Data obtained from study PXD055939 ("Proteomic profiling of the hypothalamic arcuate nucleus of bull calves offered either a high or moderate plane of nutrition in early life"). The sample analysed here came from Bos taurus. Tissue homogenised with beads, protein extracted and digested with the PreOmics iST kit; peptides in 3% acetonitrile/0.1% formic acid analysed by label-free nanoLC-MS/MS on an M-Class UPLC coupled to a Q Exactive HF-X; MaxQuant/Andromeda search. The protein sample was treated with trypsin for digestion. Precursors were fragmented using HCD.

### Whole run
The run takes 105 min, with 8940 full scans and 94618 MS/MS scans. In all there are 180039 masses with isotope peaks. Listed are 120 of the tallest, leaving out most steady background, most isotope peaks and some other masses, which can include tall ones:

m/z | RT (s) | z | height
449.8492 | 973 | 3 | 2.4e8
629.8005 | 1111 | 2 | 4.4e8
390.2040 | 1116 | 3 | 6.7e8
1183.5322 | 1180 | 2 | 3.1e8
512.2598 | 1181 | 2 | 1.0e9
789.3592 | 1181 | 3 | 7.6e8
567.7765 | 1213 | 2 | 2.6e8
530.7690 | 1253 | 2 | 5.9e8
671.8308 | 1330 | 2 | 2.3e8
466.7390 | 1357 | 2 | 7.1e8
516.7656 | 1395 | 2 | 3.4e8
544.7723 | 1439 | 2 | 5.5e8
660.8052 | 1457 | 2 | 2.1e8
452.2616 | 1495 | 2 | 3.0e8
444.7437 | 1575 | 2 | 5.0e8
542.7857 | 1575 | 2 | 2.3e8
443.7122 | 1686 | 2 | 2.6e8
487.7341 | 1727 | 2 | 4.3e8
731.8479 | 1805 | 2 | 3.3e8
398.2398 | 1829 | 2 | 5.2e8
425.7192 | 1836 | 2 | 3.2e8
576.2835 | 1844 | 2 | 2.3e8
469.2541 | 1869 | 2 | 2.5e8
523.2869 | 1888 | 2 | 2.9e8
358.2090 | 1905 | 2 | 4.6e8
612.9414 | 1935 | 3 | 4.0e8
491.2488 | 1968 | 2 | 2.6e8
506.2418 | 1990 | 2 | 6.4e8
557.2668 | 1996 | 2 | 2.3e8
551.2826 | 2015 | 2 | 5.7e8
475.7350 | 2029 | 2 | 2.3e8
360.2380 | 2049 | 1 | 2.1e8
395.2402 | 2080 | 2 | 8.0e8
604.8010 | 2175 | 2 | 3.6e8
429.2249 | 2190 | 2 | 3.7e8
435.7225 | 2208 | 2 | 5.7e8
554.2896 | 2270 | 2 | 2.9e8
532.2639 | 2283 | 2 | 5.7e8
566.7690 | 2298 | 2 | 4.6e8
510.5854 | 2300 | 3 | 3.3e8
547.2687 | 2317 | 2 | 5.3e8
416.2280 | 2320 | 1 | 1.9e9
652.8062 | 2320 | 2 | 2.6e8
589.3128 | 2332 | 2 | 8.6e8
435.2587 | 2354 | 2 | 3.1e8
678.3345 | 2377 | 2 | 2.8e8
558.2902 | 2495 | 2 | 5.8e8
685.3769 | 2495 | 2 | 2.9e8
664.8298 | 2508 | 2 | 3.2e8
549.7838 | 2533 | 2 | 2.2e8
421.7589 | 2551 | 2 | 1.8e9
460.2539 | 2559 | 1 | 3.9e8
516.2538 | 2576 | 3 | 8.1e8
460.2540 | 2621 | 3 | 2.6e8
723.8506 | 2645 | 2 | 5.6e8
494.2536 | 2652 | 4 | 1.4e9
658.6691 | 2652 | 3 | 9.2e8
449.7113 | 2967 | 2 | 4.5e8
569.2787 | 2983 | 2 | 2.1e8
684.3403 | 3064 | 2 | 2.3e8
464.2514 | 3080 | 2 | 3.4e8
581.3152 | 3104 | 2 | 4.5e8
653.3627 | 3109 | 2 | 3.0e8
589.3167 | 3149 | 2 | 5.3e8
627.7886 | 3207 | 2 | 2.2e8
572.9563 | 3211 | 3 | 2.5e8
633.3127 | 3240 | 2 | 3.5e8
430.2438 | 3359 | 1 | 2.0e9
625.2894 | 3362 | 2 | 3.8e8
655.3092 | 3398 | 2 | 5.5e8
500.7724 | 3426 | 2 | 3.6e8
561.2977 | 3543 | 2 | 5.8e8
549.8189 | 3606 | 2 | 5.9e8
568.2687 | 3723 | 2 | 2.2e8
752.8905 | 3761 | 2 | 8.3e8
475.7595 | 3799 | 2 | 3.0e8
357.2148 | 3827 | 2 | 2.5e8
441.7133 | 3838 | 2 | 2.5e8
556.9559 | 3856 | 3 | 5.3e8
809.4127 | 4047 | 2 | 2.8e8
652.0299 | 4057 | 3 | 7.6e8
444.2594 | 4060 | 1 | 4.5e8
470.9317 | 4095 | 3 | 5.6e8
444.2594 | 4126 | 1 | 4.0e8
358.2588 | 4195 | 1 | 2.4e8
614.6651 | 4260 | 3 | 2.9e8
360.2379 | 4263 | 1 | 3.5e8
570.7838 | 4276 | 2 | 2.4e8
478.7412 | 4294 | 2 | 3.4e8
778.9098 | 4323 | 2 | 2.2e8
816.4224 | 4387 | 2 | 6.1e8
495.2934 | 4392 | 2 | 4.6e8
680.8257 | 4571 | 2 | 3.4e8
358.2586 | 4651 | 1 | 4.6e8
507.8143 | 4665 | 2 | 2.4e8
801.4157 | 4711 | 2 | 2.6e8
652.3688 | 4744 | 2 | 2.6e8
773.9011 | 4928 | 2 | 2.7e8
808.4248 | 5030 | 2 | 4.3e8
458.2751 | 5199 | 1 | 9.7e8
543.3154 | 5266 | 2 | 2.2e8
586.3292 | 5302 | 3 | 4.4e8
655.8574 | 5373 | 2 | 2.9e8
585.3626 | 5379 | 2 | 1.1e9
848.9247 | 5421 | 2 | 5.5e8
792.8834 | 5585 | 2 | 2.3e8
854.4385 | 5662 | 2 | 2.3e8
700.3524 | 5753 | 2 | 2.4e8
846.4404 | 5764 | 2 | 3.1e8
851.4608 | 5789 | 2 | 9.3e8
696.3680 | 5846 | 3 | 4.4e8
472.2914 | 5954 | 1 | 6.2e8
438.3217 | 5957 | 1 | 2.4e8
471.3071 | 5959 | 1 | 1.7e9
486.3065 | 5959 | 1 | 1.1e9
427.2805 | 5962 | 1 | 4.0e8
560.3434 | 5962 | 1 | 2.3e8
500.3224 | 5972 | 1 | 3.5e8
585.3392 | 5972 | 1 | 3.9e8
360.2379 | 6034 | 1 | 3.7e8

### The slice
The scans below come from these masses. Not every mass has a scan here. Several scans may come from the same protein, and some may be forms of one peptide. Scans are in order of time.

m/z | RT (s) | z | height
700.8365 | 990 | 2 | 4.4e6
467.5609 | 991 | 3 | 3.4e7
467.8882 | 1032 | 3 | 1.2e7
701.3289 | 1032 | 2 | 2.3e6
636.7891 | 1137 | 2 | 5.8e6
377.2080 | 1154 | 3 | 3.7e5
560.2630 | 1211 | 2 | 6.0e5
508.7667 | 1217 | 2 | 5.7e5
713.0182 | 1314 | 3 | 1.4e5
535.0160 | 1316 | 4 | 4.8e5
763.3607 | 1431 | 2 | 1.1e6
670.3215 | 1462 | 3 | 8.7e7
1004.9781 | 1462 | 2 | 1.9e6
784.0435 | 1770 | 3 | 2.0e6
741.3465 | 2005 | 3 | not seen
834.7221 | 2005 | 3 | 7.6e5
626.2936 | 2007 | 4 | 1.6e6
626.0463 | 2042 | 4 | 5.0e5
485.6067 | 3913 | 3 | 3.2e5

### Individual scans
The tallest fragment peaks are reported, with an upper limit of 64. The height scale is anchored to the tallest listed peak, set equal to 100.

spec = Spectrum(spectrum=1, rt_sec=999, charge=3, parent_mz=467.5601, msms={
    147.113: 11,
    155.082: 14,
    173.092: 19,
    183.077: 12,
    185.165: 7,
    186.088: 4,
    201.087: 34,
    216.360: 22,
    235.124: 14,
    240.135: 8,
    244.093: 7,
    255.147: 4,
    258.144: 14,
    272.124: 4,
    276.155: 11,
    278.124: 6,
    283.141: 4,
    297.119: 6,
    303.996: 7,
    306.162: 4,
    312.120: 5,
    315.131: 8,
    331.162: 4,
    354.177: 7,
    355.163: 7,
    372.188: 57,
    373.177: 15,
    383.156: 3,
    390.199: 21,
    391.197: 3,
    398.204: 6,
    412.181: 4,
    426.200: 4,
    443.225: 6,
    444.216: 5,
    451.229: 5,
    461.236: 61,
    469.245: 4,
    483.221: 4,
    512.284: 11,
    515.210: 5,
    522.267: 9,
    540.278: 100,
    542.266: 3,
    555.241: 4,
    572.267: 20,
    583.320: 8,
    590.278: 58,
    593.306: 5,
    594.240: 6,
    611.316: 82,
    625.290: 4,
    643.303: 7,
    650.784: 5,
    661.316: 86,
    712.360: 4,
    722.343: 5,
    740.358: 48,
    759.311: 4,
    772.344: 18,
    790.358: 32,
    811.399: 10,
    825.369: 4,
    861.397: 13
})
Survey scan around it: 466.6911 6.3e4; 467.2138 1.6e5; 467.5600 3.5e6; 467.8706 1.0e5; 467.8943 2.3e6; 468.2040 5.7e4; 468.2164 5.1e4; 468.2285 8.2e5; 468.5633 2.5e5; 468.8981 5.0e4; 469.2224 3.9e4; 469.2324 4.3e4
What it could be:
1. KGDAPAAEAEANEK | 99%
Fragment matches: 147.113 -> y1; 173.092 -> int AE-CO; 183.077 -> int AE-H2O; 186.088 -> int AN; 201.087 -> int AE; 235.124 -> b5++; 240.135 -> int APA; 244.093 -> int NE; 258.144 -> y2-H2O; 272.124 -> int AAE; 276.155 -> y2; 283.141 -> b3-H2O; 297.119 -> int EAN-H2O; 306.162 -> b7++; 315.131 -> int EAN; 331.162 -> y6++; 354.177 -> b4-H2O; 355.163 -> b4-NH3; 372.188 -> b4; 390.199 -> y3; 443.225 -> y4-H2O; 451.229 -> b5-H2O; 461.236 -> y4; 469.245 -> b5; 512.284 -> a6; 522.267 -> b6-H2O; 540.278 -> b6; 572.267 -> y5-H2O; 583.320 -> a7; 590.278 -> y5; 593.306 -> b7-H2O; 611.316 -> b7; 643.303 -> y6-H2O; 661.316 -> y6; 712.360 -> a8; 722.343 -> b8-H2O; 740.358 -> b8; 772.344 -> y7-H2O; 790.358 -> y7; 811.399 -> b9; 861.397 -> y8

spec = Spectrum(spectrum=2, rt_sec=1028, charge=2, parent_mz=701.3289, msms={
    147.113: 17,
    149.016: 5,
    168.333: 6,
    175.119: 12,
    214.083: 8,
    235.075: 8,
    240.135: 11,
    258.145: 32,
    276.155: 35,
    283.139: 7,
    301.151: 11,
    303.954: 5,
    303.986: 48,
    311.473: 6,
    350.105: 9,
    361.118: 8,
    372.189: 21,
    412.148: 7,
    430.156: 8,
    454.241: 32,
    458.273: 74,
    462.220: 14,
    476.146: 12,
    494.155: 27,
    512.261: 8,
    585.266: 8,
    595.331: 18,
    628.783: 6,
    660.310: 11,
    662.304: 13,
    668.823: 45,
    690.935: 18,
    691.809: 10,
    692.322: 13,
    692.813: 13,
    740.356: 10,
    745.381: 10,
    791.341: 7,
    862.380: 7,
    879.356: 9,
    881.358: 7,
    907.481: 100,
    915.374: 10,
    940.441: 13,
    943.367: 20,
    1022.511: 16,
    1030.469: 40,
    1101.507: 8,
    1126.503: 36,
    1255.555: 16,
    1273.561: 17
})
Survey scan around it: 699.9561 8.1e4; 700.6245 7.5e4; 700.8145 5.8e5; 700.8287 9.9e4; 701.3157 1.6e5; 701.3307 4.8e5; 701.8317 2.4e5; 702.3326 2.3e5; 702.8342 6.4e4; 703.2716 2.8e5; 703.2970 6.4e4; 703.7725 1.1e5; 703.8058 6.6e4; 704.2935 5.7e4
Against scan 1, this peptide measures about 0.98 Da heavier. The peaks in common include scan 1's b4, b8, y1 and y2. Shifted by that mass: that scan's y4 to 462.220, y6 to 662.304, y7 to 791.341, y8 to 862.380.
What it could be:
1. KGDAPAAEAEAN[Deamidated]EK | 99%
Fragment matches: 147.113 -> y1; 240.135 -> int APA; 258.145 -> y2-H2O; 276.155 -> y2; 283.139 -> b3-H2O; 301.151 -> b3; 372.189 -> b4; 462.220 -> y4; 662.304 -> y6; 692.322 -> prec-H2O++; 692.813 -> prec-NH3++; 740.356 -> b8; 791.341 -> y7; 862.380 -> y8; 940.441 -> b10; 1030.469 -> y10; 1101.507 -> y11; 1126.503 -> b12; 1255.555 -> b13; 1273.561 -> y13

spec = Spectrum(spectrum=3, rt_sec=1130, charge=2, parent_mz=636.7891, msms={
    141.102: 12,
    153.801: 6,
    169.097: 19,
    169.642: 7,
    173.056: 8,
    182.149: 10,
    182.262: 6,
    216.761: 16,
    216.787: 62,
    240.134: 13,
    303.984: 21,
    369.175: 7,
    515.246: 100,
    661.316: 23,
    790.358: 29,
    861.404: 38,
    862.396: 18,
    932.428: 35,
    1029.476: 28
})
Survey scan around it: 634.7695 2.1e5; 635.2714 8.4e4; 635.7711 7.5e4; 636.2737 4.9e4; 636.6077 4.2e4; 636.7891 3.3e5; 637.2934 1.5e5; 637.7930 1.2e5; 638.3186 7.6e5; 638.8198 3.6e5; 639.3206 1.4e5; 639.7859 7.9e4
Against scan 1, this peptide measures about 128.09 Da lighter. Shared peaks include scan 1's y6, y7 and y8.
What it could be:
1. GDAPAAEAEANEK | 99%
Fragment matches: 141.102 -> int AP-CO; 169.097 -> int AP; 173.056 -> b2; 240.134 -> int APA; 369.175 -> int PAAE; 515.246 -> y10++; 661.316 -> y6; 790.358 -> y7; 861.404 -> y8; 932.428 -> y9; 1029.476 -> y10

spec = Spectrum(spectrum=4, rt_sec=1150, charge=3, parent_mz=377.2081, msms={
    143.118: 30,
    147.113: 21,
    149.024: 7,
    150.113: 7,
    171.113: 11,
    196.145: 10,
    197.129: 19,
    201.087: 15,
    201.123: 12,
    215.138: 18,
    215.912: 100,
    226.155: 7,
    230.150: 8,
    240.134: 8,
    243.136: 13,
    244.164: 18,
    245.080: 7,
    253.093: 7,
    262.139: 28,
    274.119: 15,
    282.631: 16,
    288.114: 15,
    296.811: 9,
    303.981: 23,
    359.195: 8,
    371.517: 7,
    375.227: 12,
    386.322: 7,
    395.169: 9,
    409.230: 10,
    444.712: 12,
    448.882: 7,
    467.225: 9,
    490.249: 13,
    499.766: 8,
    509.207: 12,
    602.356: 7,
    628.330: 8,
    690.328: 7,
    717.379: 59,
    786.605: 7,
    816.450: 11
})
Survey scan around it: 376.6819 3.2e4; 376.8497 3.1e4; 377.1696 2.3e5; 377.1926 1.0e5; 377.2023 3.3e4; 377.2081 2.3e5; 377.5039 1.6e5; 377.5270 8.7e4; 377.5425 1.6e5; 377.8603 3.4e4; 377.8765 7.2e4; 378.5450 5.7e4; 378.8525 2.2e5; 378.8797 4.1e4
What it could be:
1. IEAVDETKPK | 99%
Fragment matches: 147.113 -> y1; 215.138 -> a2; 226.155 -> y2-H2O; 243.136 -> b2; 244.164 -> y2; 359.195 -> y6++; 499.766 -> y9-H2O++; 602.356 -> y5; 717.379 -> y6; 816.450 -> y7

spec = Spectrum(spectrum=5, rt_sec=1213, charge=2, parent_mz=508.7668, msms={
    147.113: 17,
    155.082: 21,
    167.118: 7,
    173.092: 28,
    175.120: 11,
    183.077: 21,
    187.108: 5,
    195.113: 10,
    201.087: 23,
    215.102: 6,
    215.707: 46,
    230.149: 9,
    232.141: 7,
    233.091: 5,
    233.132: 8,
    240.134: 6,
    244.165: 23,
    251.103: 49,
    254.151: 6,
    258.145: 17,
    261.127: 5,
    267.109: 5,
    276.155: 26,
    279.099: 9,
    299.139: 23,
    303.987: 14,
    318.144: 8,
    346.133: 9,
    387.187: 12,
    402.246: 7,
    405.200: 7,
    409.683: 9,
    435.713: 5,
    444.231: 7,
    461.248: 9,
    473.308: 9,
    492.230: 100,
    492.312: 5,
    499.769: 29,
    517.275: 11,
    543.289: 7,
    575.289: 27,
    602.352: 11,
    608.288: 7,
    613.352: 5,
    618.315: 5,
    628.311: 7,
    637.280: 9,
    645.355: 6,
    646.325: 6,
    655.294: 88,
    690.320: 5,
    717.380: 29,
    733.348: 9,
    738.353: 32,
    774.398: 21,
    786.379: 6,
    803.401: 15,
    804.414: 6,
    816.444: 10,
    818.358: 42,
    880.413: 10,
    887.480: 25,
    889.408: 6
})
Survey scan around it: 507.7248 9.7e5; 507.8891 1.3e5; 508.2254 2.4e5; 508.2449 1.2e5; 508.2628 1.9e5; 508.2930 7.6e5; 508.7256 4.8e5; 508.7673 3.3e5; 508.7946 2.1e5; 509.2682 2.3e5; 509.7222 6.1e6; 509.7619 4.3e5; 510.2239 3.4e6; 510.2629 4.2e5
Relative to scan 4, the neutral mass is about 113.08 Da lighter. The peaks in common include that scan's y1, y2, y5, y6 and y7.
What it could be:
1. EAVDETKPK | 99%
Fragment matches: 147.113 -> y1; 173.092 -> a2; 183.077 -> b2-H2O; 201.087 -> b2; 244.165 -> y2; 387.187 -> b7++; 435.713 -> b8++; 473.308 -> y4; 602.352 -> y5; 717.380 -> y6; 816.444 -> y7; 887.480 -> y8

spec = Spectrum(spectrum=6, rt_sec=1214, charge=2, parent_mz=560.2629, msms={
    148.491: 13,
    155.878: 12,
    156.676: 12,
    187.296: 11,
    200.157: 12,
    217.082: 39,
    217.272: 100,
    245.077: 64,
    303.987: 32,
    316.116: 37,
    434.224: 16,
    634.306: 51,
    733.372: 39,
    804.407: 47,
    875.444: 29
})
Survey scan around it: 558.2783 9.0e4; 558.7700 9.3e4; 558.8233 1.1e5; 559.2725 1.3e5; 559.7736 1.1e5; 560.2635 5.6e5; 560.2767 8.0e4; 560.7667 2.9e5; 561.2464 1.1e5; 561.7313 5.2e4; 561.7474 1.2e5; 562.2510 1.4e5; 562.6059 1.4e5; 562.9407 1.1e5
What it could be:
1. DEAAVAEGTEK | 99%
Fragment matches: 217.082 -> a2; 245.077 -> b2; 316.116 -> b3; 434.224 -> y4; 634.306 -> y6; 733.372 -> y7; 804.407 -> y8; 875.444 -> y9

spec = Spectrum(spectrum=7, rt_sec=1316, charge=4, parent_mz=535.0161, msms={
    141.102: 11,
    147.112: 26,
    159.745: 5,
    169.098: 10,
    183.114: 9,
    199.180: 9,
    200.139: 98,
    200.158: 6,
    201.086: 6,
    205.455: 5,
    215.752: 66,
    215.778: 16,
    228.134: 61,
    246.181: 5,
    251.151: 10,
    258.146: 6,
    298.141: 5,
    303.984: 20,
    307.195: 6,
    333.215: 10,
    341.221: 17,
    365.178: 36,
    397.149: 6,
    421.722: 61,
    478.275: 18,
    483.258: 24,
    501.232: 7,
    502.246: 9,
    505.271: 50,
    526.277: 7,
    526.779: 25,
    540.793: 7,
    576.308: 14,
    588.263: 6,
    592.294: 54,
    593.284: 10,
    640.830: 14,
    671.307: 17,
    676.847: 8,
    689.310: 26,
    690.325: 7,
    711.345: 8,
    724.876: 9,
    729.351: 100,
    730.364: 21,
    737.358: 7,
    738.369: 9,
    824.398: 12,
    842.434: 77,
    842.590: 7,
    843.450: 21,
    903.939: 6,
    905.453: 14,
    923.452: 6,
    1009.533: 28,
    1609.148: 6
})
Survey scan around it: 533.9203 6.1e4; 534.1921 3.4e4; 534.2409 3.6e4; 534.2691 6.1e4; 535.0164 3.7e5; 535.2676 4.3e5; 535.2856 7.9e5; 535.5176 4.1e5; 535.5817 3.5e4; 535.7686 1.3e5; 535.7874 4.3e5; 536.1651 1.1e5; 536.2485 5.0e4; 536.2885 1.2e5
What it could be:
1. KEGEGSTPAEAAPGAGPKPEEK | 90%
Fragment matches: 147.112 -> y1; 258.146 -> b2; 298.141 -> b3-NH3; 501.232 -> b5; 502.246 -> y4; 505.271 -> y10++; 540.793 -> y11++; 576.308 -> y12++; 588.263 -> b6; 640.830 -> y13++; 671.307 -> b7-H2O; 689.310 -> b7; 724.876 -> y15++; 1009.533 -> y10

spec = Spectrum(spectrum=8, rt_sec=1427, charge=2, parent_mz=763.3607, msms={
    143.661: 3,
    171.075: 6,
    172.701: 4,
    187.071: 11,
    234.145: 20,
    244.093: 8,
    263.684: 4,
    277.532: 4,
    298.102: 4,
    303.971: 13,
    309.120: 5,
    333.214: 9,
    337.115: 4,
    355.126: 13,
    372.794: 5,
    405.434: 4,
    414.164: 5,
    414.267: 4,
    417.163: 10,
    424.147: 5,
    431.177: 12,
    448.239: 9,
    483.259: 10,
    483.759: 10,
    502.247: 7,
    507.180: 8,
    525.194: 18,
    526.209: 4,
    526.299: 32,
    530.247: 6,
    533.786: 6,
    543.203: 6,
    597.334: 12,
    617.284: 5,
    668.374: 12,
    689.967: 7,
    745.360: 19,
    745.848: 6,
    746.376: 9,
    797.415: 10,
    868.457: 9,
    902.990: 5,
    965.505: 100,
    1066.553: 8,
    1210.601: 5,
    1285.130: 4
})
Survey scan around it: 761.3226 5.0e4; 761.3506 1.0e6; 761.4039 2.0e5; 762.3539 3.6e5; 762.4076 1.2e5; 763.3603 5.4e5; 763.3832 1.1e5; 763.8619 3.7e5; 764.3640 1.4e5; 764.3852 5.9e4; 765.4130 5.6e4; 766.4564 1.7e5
What it could be:
1. EGEGSTPAEAAPGAGPK | 99%
Fragment matches: 187.071 -> b2; 244.093 -> int GEG; 298.102 -> b3-H2O; 355.126 -> b4-H2O; 483.259 -> y11++; 483.759 -> y11++ 13C; 526.299 -> y6; 533.786 -> y12++; 543.203 -> b6-H2O; 597.334 -> y7; 668.374 -> y8; 797.415 -> y9; 868.457 -> y10; 965.505 -> y11; 1066.553 -> y12; 1210.601 -> y14

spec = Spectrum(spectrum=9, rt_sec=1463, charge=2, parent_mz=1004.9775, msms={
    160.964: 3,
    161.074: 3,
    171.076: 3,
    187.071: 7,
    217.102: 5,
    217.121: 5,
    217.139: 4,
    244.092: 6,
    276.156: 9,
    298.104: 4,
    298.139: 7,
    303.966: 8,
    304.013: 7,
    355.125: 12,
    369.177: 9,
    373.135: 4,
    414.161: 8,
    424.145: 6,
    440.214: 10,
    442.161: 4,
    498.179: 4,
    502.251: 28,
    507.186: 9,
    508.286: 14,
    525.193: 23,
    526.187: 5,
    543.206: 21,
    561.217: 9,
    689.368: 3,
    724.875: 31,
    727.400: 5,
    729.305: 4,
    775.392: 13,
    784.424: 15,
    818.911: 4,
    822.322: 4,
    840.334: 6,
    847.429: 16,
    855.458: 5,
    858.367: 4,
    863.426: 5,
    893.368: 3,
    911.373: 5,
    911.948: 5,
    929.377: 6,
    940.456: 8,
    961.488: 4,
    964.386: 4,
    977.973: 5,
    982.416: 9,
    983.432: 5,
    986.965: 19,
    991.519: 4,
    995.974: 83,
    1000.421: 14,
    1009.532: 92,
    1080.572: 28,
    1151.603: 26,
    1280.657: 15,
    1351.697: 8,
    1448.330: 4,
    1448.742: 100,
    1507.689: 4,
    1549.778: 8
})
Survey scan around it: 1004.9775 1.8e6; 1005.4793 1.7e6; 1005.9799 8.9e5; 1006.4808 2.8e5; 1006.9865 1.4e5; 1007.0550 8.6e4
Compared with scan 7, this peptide measures about 128.09 Da lighter. Shared peaks include scan 7's y4, y10 and y15++. Shifted by that mass: that scan's b5 to 373.135 (b4 here), b7 to 561.217 (b6 here).
What it could be:
1. EGEGSTPAEAAPGAGPKPEEK | 99%
Fragment matches: 187.071 -> b2; 244.092 -> int GEG; 276.156 -> y2; 298.104 -> b3-H2O; 298.139 -> int PAE; 355.125 -> b4-H2O; 369.177 -> int PAEA; 373.135 -> b4; 440.214 -> int PAEAA; 442.161 -> b5-H2O; 502.251 -> y4; 508.286 -> int PGAGPK; 543.206 -> b6-H2O; 561.217 -> b6; 724.875 -> y15++; 727.400 -> y6; 729.305 -> b8; 775.392 -> y16++; 784.424 -> y7; 818.911 -> y17++; 840.334 -> b9-H2O; 847.429 -> y18++; 855.458 -> y8; 911.373 -> b10-H2O; 911.948 -> y19++; 929.377 -> b10; 940.456 -> y20++; 982.416 -> b11-H2O; 991.519 -> y10-H2O; 995.974 -> prec-H2O++; 1000.421 -> b11; 1009.532 -> y10; 1080.572 -> y11; 1151.603 -> y12; 1280.657 -> y13; 1351.697 -> y14; 1448.742 -> y15; 1507.689 -> b17; 1549.778 -> y16

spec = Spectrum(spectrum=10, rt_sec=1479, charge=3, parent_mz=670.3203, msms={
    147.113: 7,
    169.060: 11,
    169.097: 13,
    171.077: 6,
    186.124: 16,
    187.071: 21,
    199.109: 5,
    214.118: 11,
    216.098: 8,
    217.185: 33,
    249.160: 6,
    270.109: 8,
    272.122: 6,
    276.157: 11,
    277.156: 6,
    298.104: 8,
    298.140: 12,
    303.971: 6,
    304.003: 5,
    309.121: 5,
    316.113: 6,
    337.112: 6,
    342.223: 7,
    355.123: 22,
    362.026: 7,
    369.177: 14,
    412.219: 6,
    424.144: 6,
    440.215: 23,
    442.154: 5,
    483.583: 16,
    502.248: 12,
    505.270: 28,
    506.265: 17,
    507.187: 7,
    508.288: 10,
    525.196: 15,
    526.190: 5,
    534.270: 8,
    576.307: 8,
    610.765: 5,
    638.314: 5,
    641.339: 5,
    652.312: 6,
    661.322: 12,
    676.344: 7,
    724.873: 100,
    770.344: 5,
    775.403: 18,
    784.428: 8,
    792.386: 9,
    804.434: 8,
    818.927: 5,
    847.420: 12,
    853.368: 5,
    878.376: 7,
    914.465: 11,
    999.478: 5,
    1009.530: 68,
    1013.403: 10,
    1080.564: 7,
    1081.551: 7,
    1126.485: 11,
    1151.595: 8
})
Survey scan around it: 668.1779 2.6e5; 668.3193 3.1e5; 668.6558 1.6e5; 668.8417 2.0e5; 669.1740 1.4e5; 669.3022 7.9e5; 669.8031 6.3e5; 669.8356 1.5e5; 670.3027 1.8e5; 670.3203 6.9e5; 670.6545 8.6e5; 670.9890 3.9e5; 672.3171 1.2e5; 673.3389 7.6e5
Same neutral mass as scan 9, in a different charge state and at about the same time. The peaks in common include scan 9's y7, y10, y11, y12, y15++, y16++, y17++ and y18++.
What it could be:
1. EGEGSTPAEAAPGAGPKPEEK | 99%
Fragment matches: 147.113 -> y1; 169.060 -> b2-H2O; 169.097 -> int PA; 187.071 -> b2; 199.109 -> int TP; 272.122 -> int AEA; 276.157 -> y2; 298.104 -> b3-H2O; 298.140 -> int PAE; 316.113 -> b3; 355.123 -> b4-H2O; 369.177 -> int PAEA; 440.215 -> int PAEAA; 442.154 -> b5-H2O; 502.248 -> y4; 505.270 -> y10++; 508.288 -> int PGAGPK; 576.307 -> y12++; 676.344 -> y14++; 724.873 -> y15++; 775.403 -> y16++; 784.428 -> y7; 818.927 -> y17++; 847.420 -> y18++; 1009.530 -> y10; 1080.564 -> y11; 1151.595 -> y12

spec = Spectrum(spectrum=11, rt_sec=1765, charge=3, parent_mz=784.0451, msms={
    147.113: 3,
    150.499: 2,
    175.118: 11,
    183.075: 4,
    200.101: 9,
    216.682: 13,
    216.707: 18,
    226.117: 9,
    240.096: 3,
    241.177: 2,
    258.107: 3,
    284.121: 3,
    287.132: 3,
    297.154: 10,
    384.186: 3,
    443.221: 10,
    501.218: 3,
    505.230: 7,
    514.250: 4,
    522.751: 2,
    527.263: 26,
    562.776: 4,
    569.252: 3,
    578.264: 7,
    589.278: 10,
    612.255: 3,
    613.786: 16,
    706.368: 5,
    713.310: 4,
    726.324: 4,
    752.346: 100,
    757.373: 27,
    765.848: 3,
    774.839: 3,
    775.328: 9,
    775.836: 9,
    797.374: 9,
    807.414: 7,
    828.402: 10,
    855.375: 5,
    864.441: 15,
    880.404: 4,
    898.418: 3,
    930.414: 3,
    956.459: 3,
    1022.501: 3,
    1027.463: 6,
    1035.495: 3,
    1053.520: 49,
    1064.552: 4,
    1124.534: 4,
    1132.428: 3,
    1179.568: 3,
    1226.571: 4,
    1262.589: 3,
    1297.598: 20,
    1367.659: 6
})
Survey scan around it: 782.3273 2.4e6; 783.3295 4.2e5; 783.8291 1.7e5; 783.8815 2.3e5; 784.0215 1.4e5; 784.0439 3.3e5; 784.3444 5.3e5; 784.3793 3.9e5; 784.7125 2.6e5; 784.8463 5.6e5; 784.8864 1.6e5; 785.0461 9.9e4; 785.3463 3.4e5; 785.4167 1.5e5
What it could be:
1. KGEGAPDAATEQAAPQAPAPSEEK | 99%
Fragment matches: 147.113 -> y1; 200.101 -> int QA; 226.117 -> int PQ; 240.096 -> int EQ-H2O; 258.107 -> int EQ; 284.121 -> int APD; 297.154 -> b3-H2O; 443.221 -> b5; 505.230 -> b11-H2O++; 527.263 -> y10++; 562.776 -> y11++; 569.252 -> b12-H2O++; 578.264 -> b12++; 589.278 -> y5; 613.786 -> b13++; 726.324 -> b8; 757.373 -> y7; 797.374 -> b9; 828.402 -> y8; 880.404 -> b10-H2O; 898.418 -> b10; 956.459 -> y9; 1027.463 -> b11; 1035.495 -> y10-H2O; 1053.520 -> y10; 1124.534 -> y11; 1226.571 -> b13; 1297.598 -> b14

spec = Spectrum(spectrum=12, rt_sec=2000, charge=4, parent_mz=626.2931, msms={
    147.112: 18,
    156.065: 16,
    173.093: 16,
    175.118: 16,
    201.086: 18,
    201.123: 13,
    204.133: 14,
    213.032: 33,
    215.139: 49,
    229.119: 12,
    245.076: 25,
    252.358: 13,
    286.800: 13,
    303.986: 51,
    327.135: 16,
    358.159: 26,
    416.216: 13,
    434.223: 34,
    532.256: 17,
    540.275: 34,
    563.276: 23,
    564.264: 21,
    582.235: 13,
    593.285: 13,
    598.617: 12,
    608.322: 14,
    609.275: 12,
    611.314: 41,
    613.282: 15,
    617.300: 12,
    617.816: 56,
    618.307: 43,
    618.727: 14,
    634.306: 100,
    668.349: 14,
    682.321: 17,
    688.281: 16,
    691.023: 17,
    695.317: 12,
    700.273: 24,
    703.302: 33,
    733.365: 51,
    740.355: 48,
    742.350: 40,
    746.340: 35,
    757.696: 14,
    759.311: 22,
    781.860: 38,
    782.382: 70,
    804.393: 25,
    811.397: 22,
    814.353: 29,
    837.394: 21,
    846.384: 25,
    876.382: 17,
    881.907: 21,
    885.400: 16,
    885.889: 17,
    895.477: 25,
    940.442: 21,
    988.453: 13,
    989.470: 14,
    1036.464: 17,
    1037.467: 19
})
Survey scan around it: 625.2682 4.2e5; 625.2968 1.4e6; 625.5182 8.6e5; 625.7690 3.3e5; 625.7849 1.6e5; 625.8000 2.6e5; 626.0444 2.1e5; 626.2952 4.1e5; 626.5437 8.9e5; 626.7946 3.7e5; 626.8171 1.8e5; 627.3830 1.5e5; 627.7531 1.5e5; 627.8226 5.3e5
Compared with scan 2, the neutral mass is about 1100.50 Da heavier. Shared peaks include that scan's b8, b10 and y1.
What it could be:
1. KGDAPAAEAEAN[Deamidated]EKDEAAVAEGTEK | 90%
Fragment matches: 147.112 -> y1; 416.216 -> y4-H2O; 434.223 -> y4; 540.275 -> b6; 563.276 -> y5; 611.314 -> b7; 634.306 -> y6; 733.365 -> y7; 740.355 -> b8; 746.340 -> y14++; 781.860 -> y15++; 811.397 -> b9; 814.353 -> b16++; 837.394 -> y16-H2O++; 846.384 -> y16++; 876.382 -> b18-H2O++; 881.907 -> y17++; 885.400 -> b18++; 940.442 -> b10

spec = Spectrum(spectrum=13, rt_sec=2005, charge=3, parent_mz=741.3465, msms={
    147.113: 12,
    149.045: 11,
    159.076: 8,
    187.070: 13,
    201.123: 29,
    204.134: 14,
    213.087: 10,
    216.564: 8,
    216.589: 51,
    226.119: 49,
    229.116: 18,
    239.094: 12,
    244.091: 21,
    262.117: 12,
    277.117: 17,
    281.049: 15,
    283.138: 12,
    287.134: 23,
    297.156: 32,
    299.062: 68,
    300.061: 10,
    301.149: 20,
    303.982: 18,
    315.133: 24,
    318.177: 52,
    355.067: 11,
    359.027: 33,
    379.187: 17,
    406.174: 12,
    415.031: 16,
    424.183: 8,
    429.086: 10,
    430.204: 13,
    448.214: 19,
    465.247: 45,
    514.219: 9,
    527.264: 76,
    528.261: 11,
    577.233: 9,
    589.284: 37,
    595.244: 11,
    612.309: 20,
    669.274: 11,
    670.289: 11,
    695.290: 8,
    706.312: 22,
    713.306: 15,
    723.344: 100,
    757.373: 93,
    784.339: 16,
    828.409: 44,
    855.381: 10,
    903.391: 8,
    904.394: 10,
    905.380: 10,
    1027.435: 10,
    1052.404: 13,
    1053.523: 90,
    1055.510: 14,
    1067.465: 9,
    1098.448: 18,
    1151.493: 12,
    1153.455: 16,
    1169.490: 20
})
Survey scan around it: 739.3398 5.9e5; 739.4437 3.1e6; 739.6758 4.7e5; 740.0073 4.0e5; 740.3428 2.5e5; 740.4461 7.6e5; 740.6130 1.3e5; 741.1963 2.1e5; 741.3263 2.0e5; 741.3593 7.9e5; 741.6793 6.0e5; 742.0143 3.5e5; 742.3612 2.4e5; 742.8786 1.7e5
Compared with scan 11, the neutral mass is about 128.10 Da lighter. The peaks in common include scan 11's y1, y5, y7, y8, y10 and y10++. Shifted by that mass: that scan's b5 to 315.133 (b4 here), b9 to 669.274 (b8 here), b14 to 1169.490 (b13 here).
What it could be:
1. GEGAPDAATEQAAPQAPAPSEEK | 99%
Fragment matches: 147.113 -> y1; 159.076 -> a2; 187.070 -> b2; 226.119 -> int GAP; 244.091 -> b3; 287.134 -> a4; 297.156 -> int APQ; 315.133 -> b4; 379.187 -> y7++; 465.247 -> int PQAPA; 527.264 -> y10++; 589.284 -> y5; 669.274 -> b8; 757.373 -> y7; 828.409 -> y8; 1027.435 -> b11; 1053.523 -> y10; 1098.448 -> b12; 1151.493 -> b13-H2O; 1169.490 -> b13

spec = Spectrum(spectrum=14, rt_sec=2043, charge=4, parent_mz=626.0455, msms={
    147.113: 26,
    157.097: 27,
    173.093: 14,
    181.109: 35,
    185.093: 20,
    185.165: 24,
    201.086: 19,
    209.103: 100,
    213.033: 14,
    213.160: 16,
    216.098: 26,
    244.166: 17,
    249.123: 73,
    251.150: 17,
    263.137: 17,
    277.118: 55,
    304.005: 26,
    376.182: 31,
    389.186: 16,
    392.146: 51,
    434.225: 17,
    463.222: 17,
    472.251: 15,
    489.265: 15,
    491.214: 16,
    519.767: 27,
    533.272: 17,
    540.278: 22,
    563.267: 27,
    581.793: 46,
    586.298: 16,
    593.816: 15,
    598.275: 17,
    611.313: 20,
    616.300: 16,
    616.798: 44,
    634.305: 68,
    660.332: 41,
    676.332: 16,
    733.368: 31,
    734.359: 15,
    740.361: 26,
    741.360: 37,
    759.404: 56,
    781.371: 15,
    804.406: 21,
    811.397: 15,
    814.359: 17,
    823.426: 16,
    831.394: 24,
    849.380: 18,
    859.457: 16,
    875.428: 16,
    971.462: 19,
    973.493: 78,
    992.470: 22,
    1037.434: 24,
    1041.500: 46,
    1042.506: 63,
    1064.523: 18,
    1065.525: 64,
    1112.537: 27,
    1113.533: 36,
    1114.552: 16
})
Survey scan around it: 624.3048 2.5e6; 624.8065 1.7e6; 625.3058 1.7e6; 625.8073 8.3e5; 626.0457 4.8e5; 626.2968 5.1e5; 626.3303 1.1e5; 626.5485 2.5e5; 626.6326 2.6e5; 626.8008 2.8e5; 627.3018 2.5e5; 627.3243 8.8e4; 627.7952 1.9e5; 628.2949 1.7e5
Compared with scan 12, the neutral mass is about 0.99 Da lighter. Shared peaks include scan 12's b7, b8, b9, y1, y4, y5, y6 and y7. Moved by the same mass, divided by the ion's charge: scan 12's y15++ to 781.371.
What it could be:
1. KGDAPAAEAEANEKDEAAVAEGTEK | 99%
Fragment matches: 147.113 -> y1; 209.103 -> y4-NH3++; 434.225 -> y4; 540.278 -> b6; 563.267 -> y5; 611.313 -> b7; 616.300 -> y6-H2O; 634.305 -> y6; 733.368 -> y7; 734.359 -> y22+++; 740.361 -> b8; 781.371 -> y15++; 804.406 -> y8; 811.397 -> b9; 849.380 -> b17++; 1113.533 -> b23++
Another precursor seems to contribute: HAAGNFYINDK (2+), giving 376.182 -> y3; 489.265 -> y4; 598.275 -> b6; 1041.500 -> y9; 1112.537 -> y10

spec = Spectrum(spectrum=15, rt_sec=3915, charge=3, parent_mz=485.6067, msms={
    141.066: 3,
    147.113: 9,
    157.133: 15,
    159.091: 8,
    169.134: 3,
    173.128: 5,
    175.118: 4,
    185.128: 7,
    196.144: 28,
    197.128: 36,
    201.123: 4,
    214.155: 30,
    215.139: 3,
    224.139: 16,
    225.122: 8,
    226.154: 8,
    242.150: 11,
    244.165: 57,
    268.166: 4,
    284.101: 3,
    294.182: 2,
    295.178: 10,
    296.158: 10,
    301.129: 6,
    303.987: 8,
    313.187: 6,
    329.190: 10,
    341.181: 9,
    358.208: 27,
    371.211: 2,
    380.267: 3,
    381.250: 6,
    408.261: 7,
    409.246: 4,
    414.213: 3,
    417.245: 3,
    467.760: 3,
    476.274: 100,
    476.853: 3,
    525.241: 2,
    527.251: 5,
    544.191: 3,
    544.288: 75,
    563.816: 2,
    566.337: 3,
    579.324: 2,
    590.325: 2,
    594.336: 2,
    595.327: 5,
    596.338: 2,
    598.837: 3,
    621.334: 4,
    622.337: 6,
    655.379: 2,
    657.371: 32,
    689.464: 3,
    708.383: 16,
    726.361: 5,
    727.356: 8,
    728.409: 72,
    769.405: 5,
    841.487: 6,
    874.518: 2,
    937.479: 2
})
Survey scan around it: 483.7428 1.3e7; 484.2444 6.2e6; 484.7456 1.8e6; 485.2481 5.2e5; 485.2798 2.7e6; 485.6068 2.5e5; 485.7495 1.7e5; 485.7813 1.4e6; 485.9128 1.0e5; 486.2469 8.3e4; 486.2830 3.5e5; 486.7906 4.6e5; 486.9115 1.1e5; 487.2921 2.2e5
What it could be: not identified

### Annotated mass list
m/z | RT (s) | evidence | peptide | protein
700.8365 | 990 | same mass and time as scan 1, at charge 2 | KGDAPAAEAEANEK | GAP43
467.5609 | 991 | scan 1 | KGDAPAAEAEANEK | GAP43
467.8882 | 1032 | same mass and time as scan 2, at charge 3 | KGDAPAAEAEAN[Deamidated]EK | GAP43
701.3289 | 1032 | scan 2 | KGDAPAAEAEAN[Deamidated]EK | GAP43
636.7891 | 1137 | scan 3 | GDAPAAEAEANEK | GAP43
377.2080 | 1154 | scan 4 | IEAVDETKPK | GAP43
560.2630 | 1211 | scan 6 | DEAAVAEGTEK | GAP43
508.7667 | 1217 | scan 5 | EAVDETKPK | GAP43
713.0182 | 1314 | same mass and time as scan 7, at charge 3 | KEGEGSTPAEAAPGAGPKPEEK | GAP43
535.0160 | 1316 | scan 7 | KEGEGSTPAEAAPGAGPKPEEK | GAP43
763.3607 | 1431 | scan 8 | EGEGSTPAEAAPGAGPK | GAP43
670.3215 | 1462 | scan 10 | EGEGSTPAEAAPGAGPKPEEK | GAP43
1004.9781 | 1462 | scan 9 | EGEGSTPAEAAPGAGPKPEEK | GAP43
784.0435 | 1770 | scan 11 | KGEGAPDAATEQAAPQAPAPSEEK | GAP43
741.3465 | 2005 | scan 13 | GEGAPDAATEQAAPQAPAPSEEK | GAP43
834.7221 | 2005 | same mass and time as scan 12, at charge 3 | KGDAPAAEAEAN[Deamidated]EKDEAAVAEGTEK | GAP43
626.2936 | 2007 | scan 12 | KGDAPAAEAEAN[Deamidated]EKDEAAVAEGTEK | GAP43
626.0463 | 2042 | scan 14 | KGDAPAAEAEANEKDEAAVAEGTEK | GAP43
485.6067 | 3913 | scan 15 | unknown | -

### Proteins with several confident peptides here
- Scans 1, 2, 3, 4, 5, 6, 7, 8, 9, 10, 11, 12, 13 and 14: 11 peptides of Neuromodulin (GAP43, P06836). These scans cover residues 56-102, 115-138 and 213-222 of its 242 residues.